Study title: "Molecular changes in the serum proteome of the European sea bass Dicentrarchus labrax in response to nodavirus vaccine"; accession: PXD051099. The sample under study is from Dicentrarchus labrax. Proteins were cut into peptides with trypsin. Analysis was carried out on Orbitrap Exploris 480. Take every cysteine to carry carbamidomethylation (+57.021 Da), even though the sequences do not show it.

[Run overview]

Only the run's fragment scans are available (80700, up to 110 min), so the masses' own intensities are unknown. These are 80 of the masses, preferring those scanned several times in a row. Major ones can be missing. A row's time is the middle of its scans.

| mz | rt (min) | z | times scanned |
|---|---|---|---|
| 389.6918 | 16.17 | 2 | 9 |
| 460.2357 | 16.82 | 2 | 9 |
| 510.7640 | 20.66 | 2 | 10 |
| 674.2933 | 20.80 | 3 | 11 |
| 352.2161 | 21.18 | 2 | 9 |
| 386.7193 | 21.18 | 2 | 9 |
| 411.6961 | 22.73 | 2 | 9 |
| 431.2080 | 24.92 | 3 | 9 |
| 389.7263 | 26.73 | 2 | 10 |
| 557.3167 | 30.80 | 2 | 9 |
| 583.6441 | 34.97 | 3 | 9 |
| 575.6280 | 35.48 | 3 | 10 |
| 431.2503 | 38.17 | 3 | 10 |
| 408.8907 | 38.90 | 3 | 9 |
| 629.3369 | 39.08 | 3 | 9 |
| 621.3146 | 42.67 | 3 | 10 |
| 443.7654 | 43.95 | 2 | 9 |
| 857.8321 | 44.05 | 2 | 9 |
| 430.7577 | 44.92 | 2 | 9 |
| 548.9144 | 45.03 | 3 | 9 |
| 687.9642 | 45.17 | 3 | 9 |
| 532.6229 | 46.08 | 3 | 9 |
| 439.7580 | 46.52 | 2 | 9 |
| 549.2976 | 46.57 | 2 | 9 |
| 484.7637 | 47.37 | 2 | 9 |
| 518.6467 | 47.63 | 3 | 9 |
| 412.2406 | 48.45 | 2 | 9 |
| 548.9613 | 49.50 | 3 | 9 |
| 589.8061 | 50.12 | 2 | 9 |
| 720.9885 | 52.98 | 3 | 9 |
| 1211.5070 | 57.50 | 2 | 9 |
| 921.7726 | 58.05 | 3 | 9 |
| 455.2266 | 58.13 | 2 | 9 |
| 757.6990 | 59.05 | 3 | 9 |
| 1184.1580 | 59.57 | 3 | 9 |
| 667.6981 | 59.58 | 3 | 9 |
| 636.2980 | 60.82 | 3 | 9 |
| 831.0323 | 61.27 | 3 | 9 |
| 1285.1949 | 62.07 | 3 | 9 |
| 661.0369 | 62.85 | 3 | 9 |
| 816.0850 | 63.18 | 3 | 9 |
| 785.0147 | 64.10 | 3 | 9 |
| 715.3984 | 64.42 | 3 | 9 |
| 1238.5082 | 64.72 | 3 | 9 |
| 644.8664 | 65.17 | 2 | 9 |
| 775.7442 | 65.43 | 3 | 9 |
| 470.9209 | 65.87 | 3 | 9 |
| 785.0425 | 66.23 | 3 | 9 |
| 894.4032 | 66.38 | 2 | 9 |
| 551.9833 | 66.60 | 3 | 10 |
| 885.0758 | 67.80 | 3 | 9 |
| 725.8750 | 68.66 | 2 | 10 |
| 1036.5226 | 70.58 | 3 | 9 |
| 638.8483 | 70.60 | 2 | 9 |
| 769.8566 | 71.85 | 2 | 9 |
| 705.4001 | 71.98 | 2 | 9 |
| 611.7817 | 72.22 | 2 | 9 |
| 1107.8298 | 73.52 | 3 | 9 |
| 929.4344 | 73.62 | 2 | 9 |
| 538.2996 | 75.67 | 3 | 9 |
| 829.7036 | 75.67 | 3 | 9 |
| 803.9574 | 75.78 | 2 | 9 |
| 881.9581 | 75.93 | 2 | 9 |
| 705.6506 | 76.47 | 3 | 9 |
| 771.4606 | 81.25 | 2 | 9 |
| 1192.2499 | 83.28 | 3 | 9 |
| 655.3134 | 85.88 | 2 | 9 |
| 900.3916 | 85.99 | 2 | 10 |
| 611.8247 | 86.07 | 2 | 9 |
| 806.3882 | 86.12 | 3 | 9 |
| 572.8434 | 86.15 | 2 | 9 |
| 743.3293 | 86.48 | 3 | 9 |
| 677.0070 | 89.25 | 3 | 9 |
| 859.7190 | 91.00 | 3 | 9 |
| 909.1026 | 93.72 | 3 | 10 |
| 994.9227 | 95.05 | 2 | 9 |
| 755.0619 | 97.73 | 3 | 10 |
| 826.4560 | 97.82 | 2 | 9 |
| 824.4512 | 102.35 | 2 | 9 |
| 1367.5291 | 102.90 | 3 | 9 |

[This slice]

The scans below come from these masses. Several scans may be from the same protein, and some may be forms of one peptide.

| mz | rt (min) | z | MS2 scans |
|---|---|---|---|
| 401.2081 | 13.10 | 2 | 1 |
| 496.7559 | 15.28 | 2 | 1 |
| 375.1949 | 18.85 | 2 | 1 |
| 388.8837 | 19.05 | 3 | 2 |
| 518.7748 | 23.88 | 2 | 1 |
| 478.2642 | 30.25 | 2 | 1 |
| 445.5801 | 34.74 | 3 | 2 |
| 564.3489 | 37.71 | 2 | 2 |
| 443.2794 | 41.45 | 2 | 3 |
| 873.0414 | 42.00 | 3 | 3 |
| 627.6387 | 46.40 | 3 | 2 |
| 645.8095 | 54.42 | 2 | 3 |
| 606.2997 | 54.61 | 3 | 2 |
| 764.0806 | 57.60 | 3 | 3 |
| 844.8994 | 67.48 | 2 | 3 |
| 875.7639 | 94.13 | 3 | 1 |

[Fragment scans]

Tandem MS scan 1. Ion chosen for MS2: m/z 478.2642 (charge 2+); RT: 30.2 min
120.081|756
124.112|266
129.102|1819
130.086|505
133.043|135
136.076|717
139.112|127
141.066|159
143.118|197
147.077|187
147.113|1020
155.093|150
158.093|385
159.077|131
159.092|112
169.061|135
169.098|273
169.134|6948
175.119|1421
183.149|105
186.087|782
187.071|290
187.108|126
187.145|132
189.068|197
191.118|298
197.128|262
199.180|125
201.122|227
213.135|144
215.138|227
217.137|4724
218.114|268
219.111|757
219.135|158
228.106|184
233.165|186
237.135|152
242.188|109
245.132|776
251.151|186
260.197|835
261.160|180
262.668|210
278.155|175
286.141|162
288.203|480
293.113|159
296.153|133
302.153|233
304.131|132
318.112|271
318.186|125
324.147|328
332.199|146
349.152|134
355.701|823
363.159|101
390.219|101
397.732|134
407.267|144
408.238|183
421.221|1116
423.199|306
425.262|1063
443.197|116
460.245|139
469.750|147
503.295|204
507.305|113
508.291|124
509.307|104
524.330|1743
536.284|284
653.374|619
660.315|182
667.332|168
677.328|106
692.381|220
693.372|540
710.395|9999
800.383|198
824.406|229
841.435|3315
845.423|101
ID: LMGEVHLR isolated at M+1, probability 99%
Labelled peaks:
158.093 y1-NH3
159.077 internal GE-CO
169.061 internal GE-H2O
175.119 y1
187.071 internal GE
189.068 internal MG
217.137 a2
237.135 internal VH
245.132 b2
251.151 internal HL
262.668 y4++
286.141 internal GEV
288.203 y2
302.153 b3
318.112 internal MGE
318.186 y5-H2O++
355.701 y6++
408.238 y3-NH3
421.221 y7++
423.199 internal GEVH
425.262 y3
507.305 y4-NH3
524.330 y4
653.374 y5
692.381 y6-H2O
693.372 y6-NH3
710.395 y6
824.406 y7-NH3
841.435 y7

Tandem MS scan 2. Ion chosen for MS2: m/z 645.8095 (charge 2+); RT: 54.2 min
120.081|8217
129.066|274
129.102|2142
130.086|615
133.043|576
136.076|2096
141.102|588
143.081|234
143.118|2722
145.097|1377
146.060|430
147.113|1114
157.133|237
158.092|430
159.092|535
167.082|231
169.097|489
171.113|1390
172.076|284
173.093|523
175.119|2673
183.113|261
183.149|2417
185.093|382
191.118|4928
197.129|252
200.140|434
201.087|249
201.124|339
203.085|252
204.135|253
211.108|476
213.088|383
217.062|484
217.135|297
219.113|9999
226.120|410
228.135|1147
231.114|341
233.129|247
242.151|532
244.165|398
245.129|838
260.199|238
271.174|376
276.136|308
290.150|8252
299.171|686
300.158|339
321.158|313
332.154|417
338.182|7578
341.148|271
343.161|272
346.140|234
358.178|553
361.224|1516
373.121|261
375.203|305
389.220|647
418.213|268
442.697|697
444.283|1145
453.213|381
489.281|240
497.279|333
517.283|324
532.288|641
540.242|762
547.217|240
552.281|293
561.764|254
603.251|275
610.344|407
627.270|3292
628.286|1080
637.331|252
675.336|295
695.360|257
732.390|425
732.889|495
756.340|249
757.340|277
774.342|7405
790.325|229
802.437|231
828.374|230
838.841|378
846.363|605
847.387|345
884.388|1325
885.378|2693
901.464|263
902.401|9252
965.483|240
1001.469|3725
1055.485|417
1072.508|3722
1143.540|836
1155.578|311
ID: FAAVQFSSDYR, probability 99%
Labelled peaks:
120.081 F immonium
136.076 Y immonium
143.081 internal AA
143.118 internal AV-CO
158.092 y1-NH3
171.113 internal AV
175.119 y1
191.118 a2
200.140 internal VQ-CO
219.113 b2
228.135 internal VQ
242.151 internal AAV
276.136 internal QF
290.150 b3
299.171 internal AVQ
321.158 y2-NH3
338.182 y2
361.224 a4
375.203 internal VQF
389.220 b4
442.697 y7-H2O++
453.213 y3
540.242 y4
627.270 y5
774.342 y6
884.388 y7-H2O
885.378 y7-NH3
902.401 y7
1001.469 y8
1055.485 y9-NH3
1072.508 y9
1143.540 y10

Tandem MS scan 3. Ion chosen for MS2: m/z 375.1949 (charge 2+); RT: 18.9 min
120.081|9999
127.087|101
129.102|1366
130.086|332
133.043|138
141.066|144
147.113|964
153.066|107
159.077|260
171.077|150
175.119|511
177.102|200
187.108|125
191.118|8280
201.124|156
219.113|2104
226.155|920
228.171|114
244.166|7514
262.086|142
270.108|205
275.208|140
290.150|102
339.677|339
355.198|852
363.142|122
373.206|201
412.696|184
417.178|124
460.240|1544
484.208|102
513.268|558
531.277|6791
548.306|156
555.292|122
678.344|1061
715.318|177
ID: AFASEPK, probability 99%
Labelled peaks:
120.081 F immonium
129.102 y1-H2O
130.086 y1-NH3
141.066 internal AS-H2O
147.113 y1
159.077 internal AS
191.118 a2
219.113 b2
226.155 y2-H2O
244.166 y2
290.150 b3
339.677 y6++
355.198 y3-H2O
373.206 y3
460.240 y4
513.268 y5-H2O
531.277 y5
678.344 y6

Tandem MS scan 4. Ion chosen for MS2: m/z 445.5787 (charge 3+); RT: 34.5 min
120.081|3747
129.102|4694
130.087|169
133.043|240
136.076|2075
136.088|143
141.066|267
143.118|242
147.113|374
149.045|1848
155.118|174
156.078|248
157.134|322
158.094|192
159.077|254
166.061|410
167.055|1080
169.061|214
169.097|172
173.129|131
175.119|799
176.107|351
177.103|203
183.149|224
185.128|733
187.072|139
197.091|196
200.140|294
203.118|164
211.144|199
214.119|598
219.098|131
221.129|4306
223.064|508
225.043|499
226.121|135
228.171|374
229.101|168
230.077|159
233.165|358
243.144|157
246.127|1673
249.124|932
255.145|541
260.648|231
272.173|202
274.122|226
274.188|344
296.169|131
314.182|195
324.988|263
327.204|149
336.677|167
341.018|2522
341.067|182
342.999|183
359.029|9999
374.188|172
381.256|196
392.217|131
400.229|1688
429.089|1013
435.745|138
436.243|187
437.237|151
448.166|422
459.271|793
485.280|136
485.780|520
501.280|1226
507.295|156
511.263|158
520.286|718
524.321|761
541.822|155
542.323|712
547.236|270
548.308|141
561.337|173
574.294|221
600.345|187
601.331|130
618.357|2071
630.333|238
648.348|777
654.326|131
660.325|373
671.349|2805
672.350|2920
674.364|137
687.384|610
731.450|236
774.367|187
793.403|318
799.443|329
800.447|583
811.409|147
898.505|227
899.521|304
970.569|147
ID: NKAPIYFTGAPR, probability 99%
Labelled peaks:
120.081 F immonium
136.076 Y immonium
158.094 y1-NH3
175.119 y1
226.121 b2-NH3
243.144 b2
255.145 y2-NH3
272.173 y2
296.169 b3-H2O
314.182 b3
400.229 y4
501.280 y5
507.295 b5-NH3
524.321 b5
630.333 y6-H2O
648.348 y6
687.384 b6
793.403 y7-H2O
811.409 y7

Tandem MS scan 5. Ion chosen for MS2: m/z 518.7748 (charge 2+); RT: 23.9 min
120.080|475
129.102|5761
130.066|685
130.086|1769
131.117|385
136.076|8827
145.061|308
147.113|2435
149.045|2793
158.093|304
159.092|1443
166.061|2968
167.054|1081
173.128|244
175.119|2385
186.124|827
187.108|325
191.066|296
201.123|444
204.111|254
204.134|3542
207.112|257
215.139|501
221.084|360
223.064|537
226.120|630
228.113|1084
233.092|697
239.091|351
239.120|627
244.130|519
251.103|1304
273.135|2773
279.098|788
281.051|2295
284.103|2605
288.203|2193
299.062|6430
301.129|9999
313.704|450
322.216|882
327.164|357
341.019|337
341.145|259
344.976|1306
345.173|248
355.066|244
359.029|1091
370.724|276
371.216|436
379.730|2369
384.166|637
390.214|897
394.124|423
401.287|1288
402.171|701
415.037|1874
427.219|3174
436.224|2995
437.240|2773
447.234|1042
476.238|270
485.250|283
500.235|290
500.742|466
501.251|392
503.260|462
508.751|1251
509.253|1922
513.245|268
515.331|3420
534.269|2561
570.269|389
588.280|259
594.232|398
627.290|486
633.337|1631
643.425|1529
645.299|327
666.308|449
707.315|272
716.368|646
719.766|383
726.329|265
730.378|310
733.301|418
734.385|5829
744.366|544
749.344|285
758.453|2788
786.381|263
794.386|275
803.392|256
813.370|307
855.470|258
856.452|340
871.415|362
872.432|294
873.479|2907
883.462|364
ID: YDDKNIIR, probability 99%
Labelled peaks:
136.076 Y immonium
158.093 y1-NH3
175.119 y1
251.103 a2
279.098 b2
288.203 y2
313.704 y5-NH3++
322.216 y5++
370.724 y6-H2O++
371.216 y6-NH3++
379.730 y6++
394.124 b3
401.287 y3
437.240 y7++
515.331 y4
643.425 y5
749.344 b6
758.453 y6
855.470 y7-H2O
856.452 y7-NH3
873.479 y7
Probably mixed in: YHTVSGWGK/2 at m/z 517.76, with y1 147.113, y2 204.134, b2 301.129, y3 390.214, y4 447.234, y5 534.269, b5 588.280, y6 633.337, b6 645.299, y7 734.385

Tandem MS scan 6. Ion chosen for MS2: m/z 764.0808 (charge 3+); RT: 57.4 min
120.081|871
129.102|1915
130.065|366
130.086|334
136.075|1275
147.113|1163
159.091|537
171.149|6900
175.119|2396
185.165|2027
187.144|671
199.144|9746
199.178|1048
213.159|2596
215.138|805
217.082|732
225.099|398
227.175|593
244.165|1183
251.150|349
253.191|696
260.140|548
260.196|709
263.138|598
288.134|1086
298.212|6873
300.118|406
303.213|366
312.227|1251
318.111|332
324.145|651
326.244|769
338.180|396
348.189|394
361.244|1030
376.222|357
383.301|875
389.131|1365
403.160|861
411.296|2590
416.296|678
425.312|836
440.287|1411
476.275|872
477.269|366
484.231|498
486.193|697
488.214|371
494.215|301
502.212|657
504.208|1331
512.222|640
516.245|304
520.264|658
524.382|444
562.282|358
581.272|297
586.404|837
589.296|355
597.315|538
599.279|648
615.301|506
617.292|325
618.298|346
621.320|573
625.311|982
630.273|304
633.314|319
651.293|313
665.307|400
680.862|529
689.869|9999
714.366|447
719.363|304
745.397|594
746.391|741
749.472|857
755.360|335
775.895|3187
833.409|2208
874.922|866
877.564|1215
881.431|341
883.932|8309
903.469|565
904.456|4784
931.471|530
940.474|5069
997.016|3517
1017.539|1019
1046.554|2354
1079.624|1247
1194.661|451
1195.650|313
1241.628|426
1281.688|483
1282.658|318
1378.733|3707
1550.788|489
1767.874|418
ID: VVVLITDGDPSDSDKYGIIKR, probability 99%
Labelled peaks:
136.075 Y immonium
171.149 a2
175.119 y1
185.165 internal VL-CO
187.144 internal IT-CO
199.144 b2
213.159 internal VL
215.138 internal IT
217.082 internal TD
227.175 internal LI
298.212 b3
300.118 internal DPS
303.213 y2
312.227 internal VVL
326.244 internal VLI
383.301 a4
389.131 internal TDGD
411.296 b4
416.296 y3
425.312 internal VVLI
524.382 b5
586.404 y5
630.273 internal PSDSDK
680.862 y12-H2O++
689.869 y12++
749.472 y6
775.895 y14++
833.409 y15++
874.922 y16-H2O++
877.564 y7
881.431 b17++
883.932 y16++
931.471 y17-H2O++
940.474 y17++
997.016 y18++
1046.554 y19++
1079.624 y9
1281.688 y11
1378.733 y12
1550.788 y14

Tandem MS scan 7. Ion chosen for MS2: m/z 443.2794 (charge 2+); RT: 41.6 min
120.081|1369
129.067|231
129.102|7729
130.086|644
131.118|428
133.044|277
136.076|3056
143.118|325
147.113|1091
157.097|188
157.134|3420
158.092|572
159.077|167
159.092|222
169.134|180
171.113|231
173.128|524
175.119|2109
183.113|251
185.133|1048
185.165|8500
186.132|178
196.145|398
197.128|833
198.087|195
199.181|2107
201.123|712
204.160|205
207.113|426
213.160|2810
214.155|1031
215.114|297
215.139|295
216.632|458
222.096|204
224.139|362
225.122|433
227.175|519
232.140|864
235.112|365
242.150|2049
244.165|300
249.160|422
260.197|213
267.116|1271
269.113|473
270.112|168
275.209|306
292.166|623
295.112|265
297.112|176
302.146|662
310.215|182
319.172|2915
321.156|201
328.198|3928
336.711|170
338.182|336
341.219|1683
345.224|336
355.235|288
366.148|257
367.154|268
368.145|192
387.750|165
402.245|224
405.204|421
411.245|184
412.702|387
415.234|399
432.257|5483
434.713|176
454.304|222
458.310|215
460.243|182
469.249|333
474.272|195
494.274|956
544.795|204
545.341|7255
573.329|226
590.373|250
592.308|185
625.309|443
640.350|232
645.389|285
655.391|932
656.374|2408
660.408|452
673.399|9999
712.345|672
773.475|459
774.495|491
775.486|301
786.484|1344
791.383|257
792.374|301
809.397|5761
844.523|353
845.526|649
ID: VLQIISGR, probability 99%
Labelled peaks:
158.092 y1-NH3
173.128 internal IS-CO
175.119 y1
183.113 internal IS-H2O
185.165 a2
199.181 internal II-CO
201.123 internal IS
213.160 b2
214.155 internal LQ-CO
215.114 y2-NH3
216.632 y4++
227.175 internal II
232.140 y2
242.150 internal LQ
302.146 y3-NH3
319.172 y3
328.198 y6-H2O++
341.219 b3
355.235 internal LQI
415.234 y4-NH3
432.257 y4
454.304 b4
545.341 y5
655.391 y6-H2O
656.374 y6-NH3
673.399 y6
786.484 y7

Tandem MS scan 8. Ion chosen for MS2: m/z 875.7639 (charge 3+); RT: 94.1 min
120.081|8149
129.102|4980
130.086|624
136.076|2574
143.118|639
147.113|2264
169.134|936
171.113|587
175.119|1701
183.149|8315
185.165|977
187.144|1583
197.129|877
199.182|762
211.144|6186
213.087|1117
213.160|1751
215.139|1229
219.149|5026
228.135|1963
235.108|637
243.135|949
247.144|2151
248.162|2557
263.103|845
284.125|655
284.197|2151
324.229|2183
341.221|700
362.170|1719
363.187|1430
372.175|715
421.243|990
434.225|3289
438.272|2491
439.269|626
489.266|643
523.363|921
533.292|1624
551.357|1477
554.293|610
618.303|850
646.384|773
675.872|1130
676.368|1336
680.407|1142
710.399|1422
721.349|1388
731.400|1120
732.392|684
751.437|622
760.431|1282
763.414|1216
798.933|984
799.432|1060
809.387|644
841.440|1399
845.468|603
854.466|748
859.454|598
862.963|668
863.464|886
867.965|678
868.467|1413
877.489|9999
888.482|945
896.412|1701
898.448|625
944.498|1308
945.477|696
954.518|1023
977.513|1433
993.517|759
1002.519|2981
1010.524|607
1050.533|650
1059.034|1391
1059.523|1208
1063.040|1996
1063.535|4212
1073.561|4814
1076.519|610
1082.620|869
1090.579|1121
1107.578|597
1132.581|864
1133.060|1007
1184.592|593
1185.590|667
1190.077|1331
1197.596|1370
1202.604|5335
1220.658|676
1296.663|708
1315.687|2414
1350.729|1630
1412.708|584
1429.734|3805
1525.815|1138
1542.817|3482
ID: VFDFNDYQAGSALDKLMGEVHLR, probability 99%
Labelled peaks:
120.081 F immonium
136.076 Y immonium
175.119 y1
219.149 a2
247.144 b2
362.170 b3
533.292 y9-NH3++
710.399 y6
763.414 y14++
798.933 y15++
799.432 y15++ isotope
841.440 y7
862.963 y16++
863.464 y16++ isotope
944.498 y17++
954.518 y8
1050.533 y19-NH3++
1059.034 y19++
1082.620 y9
1132.581 y20++
1190.077 y21++
1525.815 y14

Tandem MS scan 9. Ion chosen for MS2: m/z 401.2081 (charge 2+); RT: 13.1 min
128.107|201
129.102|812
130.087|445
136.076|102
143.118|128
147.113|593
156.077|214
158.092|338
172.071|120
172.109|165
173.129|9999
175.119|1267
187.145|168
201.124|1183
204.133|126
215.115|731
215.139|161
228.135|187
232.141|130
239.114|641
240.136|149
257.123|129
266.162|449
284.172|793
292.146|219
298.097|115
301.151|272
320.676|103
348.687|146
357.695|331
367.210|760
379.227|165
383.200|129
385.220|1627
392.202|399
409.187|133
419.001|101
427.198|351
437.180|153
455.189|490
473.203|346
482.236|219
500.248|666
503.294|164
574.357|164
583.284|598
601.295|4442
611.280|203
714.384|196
ID: SLTDTHK, probability 99%
Labelled peaks:
129.102 y1-H2O
130.087 y1-NH3
147.113 y1
173.129 a2
187.145 internal LT-CO
201.124 b2
215.139 internal LT
239.114 internal TH
266.162 y2-H2O
284.172 y2
292.146 y5-H2O++
301.151 y5++
348.687 y6-H2O++
357.695 y6++
367.210 y3-H2O
385.220 y3
392.202 prec-H2O++
455.189 internal TDTH
482.236 y4-H2O
500.248 y4
583.284 y5-H2O
601.295 y5
714.384 y6

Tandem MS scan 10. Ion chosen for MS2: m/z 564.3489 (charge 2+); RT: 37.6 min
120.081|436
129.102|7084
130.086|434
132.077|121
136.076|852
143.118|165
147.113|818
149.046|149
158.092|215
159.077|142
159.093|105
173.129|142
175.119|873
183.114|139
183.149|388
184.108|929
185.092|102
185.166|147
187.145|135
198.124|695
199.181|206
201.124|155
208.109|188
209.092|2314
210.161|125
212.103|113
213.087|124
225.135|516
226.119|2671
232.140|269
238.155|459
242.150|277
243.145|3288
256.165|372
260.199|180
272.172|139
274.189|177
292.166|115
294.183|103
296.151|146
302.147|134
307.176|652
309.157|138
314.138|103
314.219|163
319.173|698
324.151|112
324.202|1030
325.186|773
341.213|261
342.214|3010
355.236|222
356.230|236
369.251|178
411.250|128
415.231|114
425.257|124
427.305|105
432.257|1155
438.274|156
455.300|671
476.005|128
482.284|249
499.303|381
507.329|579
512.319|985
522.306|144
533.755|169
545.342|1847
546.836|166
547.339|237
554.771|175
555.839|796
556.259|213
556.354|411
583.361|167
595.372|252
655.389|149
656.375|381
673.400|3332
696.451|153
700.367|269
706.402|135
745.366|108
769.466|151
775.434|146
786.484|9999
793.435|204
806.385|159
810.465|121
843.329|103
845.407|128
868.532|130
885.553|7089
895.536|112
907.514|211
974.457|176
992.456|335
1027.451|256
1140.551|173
Relative to scan 7, this peptide measures about 242.14 Da heavier. The peaks in common include that scan's y1, y2, y3, y4, y5, y6 and y7. Moved by the same mass: scan 7's b2 to 455.300 (b4 here), b3 to 583.361 (b5 here).
ID: NKVLQIISGR, probability 99%
Labelled peaks:
158.092 y1-NH3
173.129 internal IS-CO
175.119 y1
183.114 internal IS-H2O
201.124 internal IS
225.135 b2-H2O
226.119 b2-NH3
232.140 y2
242.150 internal LQ
243.145 b2
302.147 y3-NH3
314.219 a3
319.173 y3
324.202 b3-H2O
325.186 b3-NH3
342.214 b3
355.236 internal LQI
415.231 y4-NH3
427.305 a4
432.257 y4
438.274 b4-NH3
455.300 b4
507.329 y9++
545.342 y5
555.839 prec-NH3++
583.361 b5
655.389 y6-H2O
656.375 y6-NH3
673.400 y6
786.484 y7
868.532 y8-NH3
885.553 y8

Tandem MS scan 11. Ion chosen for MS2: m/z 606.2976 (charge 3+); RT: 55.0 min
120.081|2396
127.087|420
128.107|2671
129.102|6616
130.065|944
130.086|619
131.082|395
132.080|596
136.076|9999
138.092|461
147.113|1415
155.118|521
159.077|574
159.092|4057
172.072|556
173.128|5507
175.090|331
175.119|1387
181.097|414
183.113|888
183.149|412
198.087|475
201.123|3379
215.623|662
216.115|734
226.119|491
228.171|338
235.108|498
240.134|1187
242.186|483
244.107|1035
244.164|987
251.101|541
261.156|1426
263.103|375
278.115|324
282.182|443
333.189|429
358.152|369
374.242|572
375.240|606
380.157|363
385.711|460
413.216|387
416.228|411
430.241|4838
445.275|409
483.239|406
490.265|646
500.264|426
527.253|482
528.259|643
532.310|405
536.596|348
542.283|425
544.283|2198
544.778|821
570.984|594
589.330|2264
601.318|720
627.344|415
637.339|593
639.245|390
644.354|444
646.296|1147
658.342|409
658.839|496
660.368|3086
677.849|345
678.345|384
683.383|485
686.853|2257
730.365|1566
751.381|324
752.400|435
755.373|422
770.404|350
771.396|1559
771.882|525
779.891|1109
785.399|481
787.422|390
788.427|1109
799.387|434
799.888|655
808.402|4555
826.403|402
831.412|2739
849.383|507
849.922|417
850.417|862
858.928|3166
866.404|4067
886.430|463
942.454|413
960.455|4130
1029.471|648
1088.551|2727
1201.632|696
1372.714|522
ID: KVFDFNDYQAGSALNK, probability 99%
Labelled peaks:
120.081 F immonium
129.102 y1-H2O
130.086 y1-NH3
131.082 y2++
136.076 Y immonium
147.113 y1
228.171 b2
261.156 y2
374.242 y3
375.240 b3
385.711 y8-H2O++
445.275 y4
490.265 b4
532.310 y5
589.330 y6
637.339 b5
660.368 y7
751.381 b6
771.396 y8-NH3
788.427 y8
849.383 b7-NH3
866.404 b7
1029.471 b8
Probably mixed in: VTGWGNLKETWNPSAR/3 at m/z 605.98, with y1 175.119, b2 201.123, y3 333.189, y4 430.241, y5 544.283, y6 730.365, y7 831.412, y8 960.455, y9 1088.551, y10 1201.632

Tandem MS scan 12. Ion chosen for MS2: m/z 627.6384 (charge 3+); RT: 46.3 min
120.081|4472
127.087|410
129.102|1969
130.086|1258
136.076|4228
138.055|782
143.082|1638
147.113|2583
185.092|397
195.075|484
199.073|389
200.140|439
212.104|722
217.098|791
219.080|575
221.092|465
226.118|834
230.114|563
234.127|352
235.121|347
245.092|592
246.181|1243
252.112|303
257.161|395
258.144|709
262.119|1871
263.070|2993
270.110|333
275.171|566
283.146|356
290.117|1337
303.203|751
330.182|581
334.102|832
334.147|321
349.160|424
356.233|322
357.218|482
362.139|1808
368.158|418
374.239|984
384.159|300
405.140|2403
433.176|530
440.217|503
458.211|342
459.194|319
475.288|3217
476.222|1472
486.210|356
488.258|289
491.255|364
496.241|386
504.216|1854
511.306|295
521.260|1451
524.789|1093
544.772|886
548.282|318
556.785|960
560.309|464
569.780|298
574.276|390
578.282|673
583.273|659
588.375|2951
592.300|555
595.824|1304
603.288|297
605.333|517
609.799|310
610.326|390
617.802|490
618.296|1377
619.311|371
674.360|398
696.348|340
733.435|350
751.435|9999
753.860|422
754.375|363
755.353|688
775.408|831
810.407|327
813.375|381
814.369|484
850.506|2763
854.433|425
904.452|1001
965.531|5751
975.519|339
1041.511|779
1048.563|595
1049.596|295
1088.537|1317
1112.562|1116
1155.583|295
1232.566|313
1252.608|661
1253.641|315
ID: FNIDTTTPHVYTTDQK, probability 99%
Labelled peaks:
120.081 F immonium
129.102 y1-H2O
130.086 y1-NH3
136.076 Y immonium
147.113 y1
234.127 a2
245.092 b2-NH3
257.161 y2-H2O
258.144 y2-NH3
262.119 b2
275.171 y2
491.255 y4
496.241 y8++
544.772 y9++
574.276 y5-H2O
592.300 y5
696.348 y12++
753.860 y13++
755.353 y6
810.407 y14++
854.433 y7
1088.537 y9

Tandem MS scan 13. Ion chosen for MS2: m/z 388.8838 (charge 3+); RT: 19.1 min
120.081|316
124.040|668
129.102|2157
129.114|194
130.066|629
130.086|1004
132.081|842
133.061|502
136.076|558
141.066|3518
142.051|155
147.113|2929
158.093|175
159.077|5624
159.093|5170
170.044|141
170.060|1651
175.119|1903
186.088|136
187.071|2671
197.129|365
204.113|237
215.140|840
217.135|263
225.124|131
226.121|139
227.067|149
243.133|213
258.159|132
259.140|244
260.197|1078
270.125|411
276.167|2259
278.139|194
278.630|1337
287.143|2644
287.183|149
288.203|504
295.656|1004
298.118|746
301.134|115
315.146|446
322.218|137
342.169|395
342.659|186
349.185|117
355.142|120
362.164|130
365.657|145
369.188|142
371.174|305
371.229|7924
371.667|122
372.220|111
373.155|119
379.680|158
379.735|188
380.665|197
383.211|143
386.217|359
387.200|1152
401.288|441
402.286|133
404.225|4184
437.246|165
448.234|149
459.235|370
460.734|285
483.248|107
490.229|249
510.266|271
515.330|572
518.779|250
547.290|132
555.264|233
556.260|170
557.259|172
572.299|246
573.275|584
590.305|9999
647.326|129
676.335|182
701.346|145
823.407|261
Relative to scan 5, the neutral mass is about 128.09 Da heavier. The peaks in common include that scan's y1, y2, y3, y4, y5++, y6++ and y7++.
ID: KYDDKNIIR, probability 90%
Labelled peaks:
129.114 R immonium
136.076 Y immonium
158.093 y1-NH3
175.119 y1
288.203 y2
322.218 y5++
379.735 y6++
383.211 prec-NH3+++
401.288 y3
437.246 y7++
510.266 y8-NH3++
515.330 y4
518.779 y8++

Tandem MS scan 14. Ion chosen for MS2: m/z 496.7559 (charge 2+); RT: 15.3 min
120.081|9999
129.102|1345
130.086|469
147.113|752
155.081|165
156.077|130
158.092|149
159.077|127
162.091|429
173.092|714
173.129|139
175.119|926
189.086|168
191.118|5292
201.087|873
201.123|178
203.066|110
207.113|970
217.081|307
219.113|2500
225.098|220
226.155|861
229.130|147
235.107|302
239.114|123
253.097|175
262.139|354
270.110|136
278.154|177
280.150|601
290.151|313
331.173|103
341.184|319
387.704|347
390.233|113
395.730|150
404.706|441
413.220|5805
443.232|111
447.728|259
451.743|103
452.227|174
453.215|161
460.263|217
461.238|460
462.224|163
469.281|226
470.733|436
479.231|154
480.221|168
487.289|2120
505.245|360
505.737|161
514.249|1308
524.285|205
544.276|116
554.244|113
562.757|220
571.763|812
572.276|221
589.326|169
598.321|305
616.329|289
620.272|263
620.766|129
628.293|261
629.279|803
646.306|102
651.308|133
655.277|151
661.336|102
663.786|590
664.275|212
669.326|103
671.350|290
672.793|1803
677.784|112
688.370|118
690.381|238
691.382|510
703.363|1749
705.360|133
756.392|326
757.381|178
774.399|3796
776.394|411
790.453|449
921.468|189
Compared with scan 3, the neutral mass is about 243.12 Da heavier. The peaks in common include that scan's b2, b3 and y1. Shifted by that mass: that scan's y2 to 487.289 (y4 here), y3 to 616.329 (y5 here), y4 to 703.363 (y6 here), y5 to 774.399 (y7 here), y6 to 921.468 (y8 here).
ID: AFASEPKDK, probability 99%
Labelled peaks:
120.081 F immonium
129.102 y1-H2O
130.086 y1-NH3
147.113 y1
159.077 internal AS
189.086 internal SE-CO
191.118 a2
217.081 internal SE
219.113 b2
226.155 internal PK
262.139 y2
290.151 b3
341.184 internal PKD
387.704 y7++
390.233 y3
452.227 y8-H2O++
461.238 y8++
469.281 y4-H2O
487.289 y4
598.321 y5-H2O
616.329 y5
703.363 y6
756.392 y7-H2O
774.399 y7
921.468 y8

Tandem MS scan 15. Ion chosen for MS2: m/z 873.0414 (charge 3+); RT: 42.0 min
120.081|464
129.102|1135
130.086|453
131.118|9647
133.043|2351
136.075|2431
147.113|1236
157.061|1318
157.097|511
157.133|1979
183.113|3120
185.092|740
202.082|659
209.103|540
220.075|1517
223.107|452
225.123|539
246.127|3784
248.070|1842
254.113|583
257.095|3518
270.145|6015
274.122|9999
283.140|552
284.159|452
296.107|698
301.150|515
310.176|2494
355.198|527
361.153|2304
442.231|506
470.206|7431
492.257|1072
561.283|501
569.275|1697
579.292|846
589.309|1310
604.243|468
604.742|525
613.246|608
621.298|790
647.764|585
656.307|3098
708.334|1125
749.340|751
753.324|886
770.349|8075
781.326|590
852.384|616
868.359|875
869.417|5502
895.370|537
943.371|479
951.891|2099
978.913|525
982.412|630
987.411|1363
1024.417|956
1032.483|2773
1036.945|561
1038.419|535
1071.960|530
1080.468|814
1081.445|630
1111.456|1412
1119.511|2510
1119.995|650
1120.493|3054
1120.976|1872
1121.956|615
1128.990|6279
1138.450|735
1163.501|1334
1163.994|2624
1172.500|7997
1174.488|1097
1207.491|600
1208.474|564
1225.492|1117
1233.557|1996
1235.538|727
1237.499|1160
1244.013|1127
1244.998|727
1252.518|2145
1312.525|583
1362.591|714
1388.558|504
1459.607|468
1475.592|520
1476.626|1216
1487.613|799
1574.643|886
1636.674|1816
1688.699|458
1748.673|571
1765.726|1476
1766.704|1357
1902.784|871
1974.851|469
ID: ICSPSVAHECNENSYVNSVCYK, probability 99%
Labelled peaks:
129.102 y1-H2O
130.086 y1-NH3
133.043 C(cam) immonium
136.075 Y immonium
147.113 y1
157.097 internal SP-CO
185.092 internal SP
202.082 internal NS
209.103 internal AH
220.075 internal CS-CO
246.127 a2
248.070 internal CS
274.122 b2
283.140 internal VNS-H2O
284.159 internal PSV
301.150 internal VNS
310.176 y2
355.198 internal PSVA
361.153 b3
470.206 y3
492.257 internal PSVAH
569.275 y4
621.298 internal PSVAHE
656.307 y5
753.324 y6-NH3
770.349 y6
852.384 y7-NH3
869.417 y7
943.371 y15-NH3++
951.891 y15++
987.411 y16++
1032.483 y8
1036.945 y17++
1080.468 y18++
1119.511 y9
1128.990 y19++
1163.501 y20-H2O++
1163.994 y20-NH3++
1172.500 y20++
1233.557 y10
1237.499 b11-H2O
1244.013 y21-NH3++
1252.518 y21++
1362.591 y11
1459.607 y12-NH3
1636.674 y13
1765.726 y14
1902.784 y15

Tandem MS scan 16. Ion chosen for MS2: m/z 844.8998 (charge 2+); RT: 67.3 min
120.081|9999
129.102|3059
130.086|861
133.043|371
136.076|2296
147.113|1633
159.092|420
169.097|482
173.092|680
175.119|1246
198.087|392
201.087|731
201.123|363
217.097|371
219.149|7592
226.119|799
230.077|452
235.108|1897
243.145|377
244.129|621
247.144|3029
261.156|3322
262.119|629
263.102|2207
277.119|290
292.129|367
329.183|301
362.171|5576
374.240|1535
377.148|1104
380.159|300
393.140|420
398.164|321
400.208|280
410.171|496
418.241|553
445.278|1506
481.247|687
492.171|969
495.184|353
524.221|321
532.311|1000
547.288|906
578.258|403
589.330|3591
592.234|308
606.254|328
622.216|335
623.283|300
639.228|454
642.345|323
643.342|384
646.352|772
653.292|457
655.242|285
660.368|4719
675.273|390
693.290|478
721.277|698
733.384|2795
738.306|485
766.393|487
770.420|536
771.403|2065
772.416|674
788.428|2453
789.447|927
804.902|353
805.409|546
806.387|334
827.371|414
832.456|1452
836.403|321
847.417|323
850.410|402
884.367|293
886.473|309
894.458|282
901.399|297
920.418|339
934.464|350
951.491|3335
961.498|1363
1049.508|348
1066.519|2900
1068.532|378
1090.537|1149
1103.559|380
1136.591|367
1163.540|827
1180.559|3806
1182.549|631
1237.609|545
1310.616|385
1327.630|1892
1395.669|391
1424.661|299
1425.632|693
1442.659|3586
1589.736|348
Compared with scan 11, the neutral mass is about 128.09 Da lighter. Recurring here: that scan's y1, y2, y3, y4, y5, y6, y7 and y8. Moved by the same mass: scan 11's b4 to 362.171 (b3 here), b6 to 623.283 (b5 here), b7 to 738.306 (b6 here).
ID: VFDFNDYQAGSALNK, probability 99%
Labelled peaks:
120.081 F immonium
129.102 y1-H2O
130.086 y1-NH3
136.076 Y immonium
147.113 y1
219.149 a2
230.077 internal ND
235.108 internal FD-CO
243.145 y2-H2O
244.129 y2-NH3
247.144 b2
261.156 y2
262.119 internal FN
263.102 internal FD
292.129 internal YQ
329.183 internal GSAL
362.171 b3
374.240 y3
377.148 internal DFN
393.140 internal NDY
410.171 internal FDF
445.278 y4
492.171 internal DFND
532.311 y5
589.330 y6
606.254 b5-NH3
623.283 b5
643.342 y7-NH3
660.368 y7
721.277 b6-NH3
738.306 b6
770.420 y8-H2O
771.403 y8-NH3
788.428 y8
934.464 y9-NH3
951.491 y9
1066.519 y10
1163.540 y11-NH3
1180.559 y11
1327.630 y12
1425.632 y13-NH3
1442.659 y13
1589.736 y14
Probably mixed in: AEVDHTLKLEGTFEEVSVEAATR/3 at m/z 844.42, with y1 175.119, b2 201.087, y4 418.241, y5 547.288, y6 646.352, b6 653.292, y7 733.384, y8 832.456, y9 961.498, y10 1090.537, b10 1136.591, y11 1237.609, y13 1395.669

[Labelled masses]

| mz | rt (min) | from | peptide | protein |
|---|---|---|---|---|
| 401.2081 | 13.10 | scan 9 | SLTDTHK | a variant or close relative of VWFA domain-containing protein (A0A8P4KMT6) |
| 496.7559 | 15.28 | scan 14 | AFASEPKDK | a variant or close relative of VWFA domain-containing protein (A0A8P4KMT6) |
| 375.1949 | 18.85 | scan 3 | AFASEPK | a variant or close relative of VWFA domain-containing protein (A0A8P4KMT6) |
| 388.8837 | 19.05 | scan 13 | KYDDKNIIR | a variant or close relative of VWFA domain-containing protein (A0A8P4KMT6) |
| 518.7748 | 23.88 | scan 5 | YDDKNIIR | VWFA domain-containing protein (A0A8P4KMT6) |
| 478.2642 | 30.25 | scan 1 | LMGEVHLR isolated at M+1 | VWFA domain-containing protein (A0A8P4KMT6) |
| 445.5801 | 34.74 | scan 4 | NKAPIYFTGAPR | a variant or close relative of VWFA domain-containing protein (A0A8P4KMT6) |
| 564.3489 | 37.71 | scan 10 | NKVLQIISGR | VWFA domain-containing protein (A0A8P4KMT6) |
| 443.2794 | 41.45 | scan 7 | VLQIISGR | VWFA domain-containing protein (A0A8P4KMT6) |
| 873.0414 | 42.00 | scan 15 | ICSPSVAHECNENSYVNSVCYK | VWFA domain-containing protein (A0A8P4KMT6) |
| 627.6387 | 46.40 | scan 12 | FNIDTTTPHVYTTDQK | VWFA domain-containing protein (A0A8P4KMT6) |
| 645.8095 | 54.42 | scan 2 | FAAVQFSSDYR | VWFA domain-containing protein (A0A8P4KMT6) |
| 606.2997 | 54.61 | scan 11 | KVFDFNDYQAGSALNK | a variant or close relative of VWFA domain-containing protein (A0A8P4KMT6) |
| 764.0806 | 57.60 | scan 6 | VVVLITDGDPSDSDKYGIIKR | VWFA domain-containing protein (A0A8P4KMT6) |
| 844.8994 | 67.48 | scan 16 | VFDFNDYQAGSALNK | a variant or close relative of VWFA domain-containing protein (A0A8P4KMT6) |
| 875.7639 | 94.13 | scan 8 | VFDFNDYQAGSALDKLMGEVHLR | VWFA domain-containing protein (A0A8P4KMT6) |

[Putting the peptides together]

- Scans 1, 2, 3, 4, 5, 6, 7, 8, 9, 10, 11, 12, 13, 14, 15 and 16: 16 peptides of VWFA domain-containing protein (A0A8P4KMT6) or of its close relatives.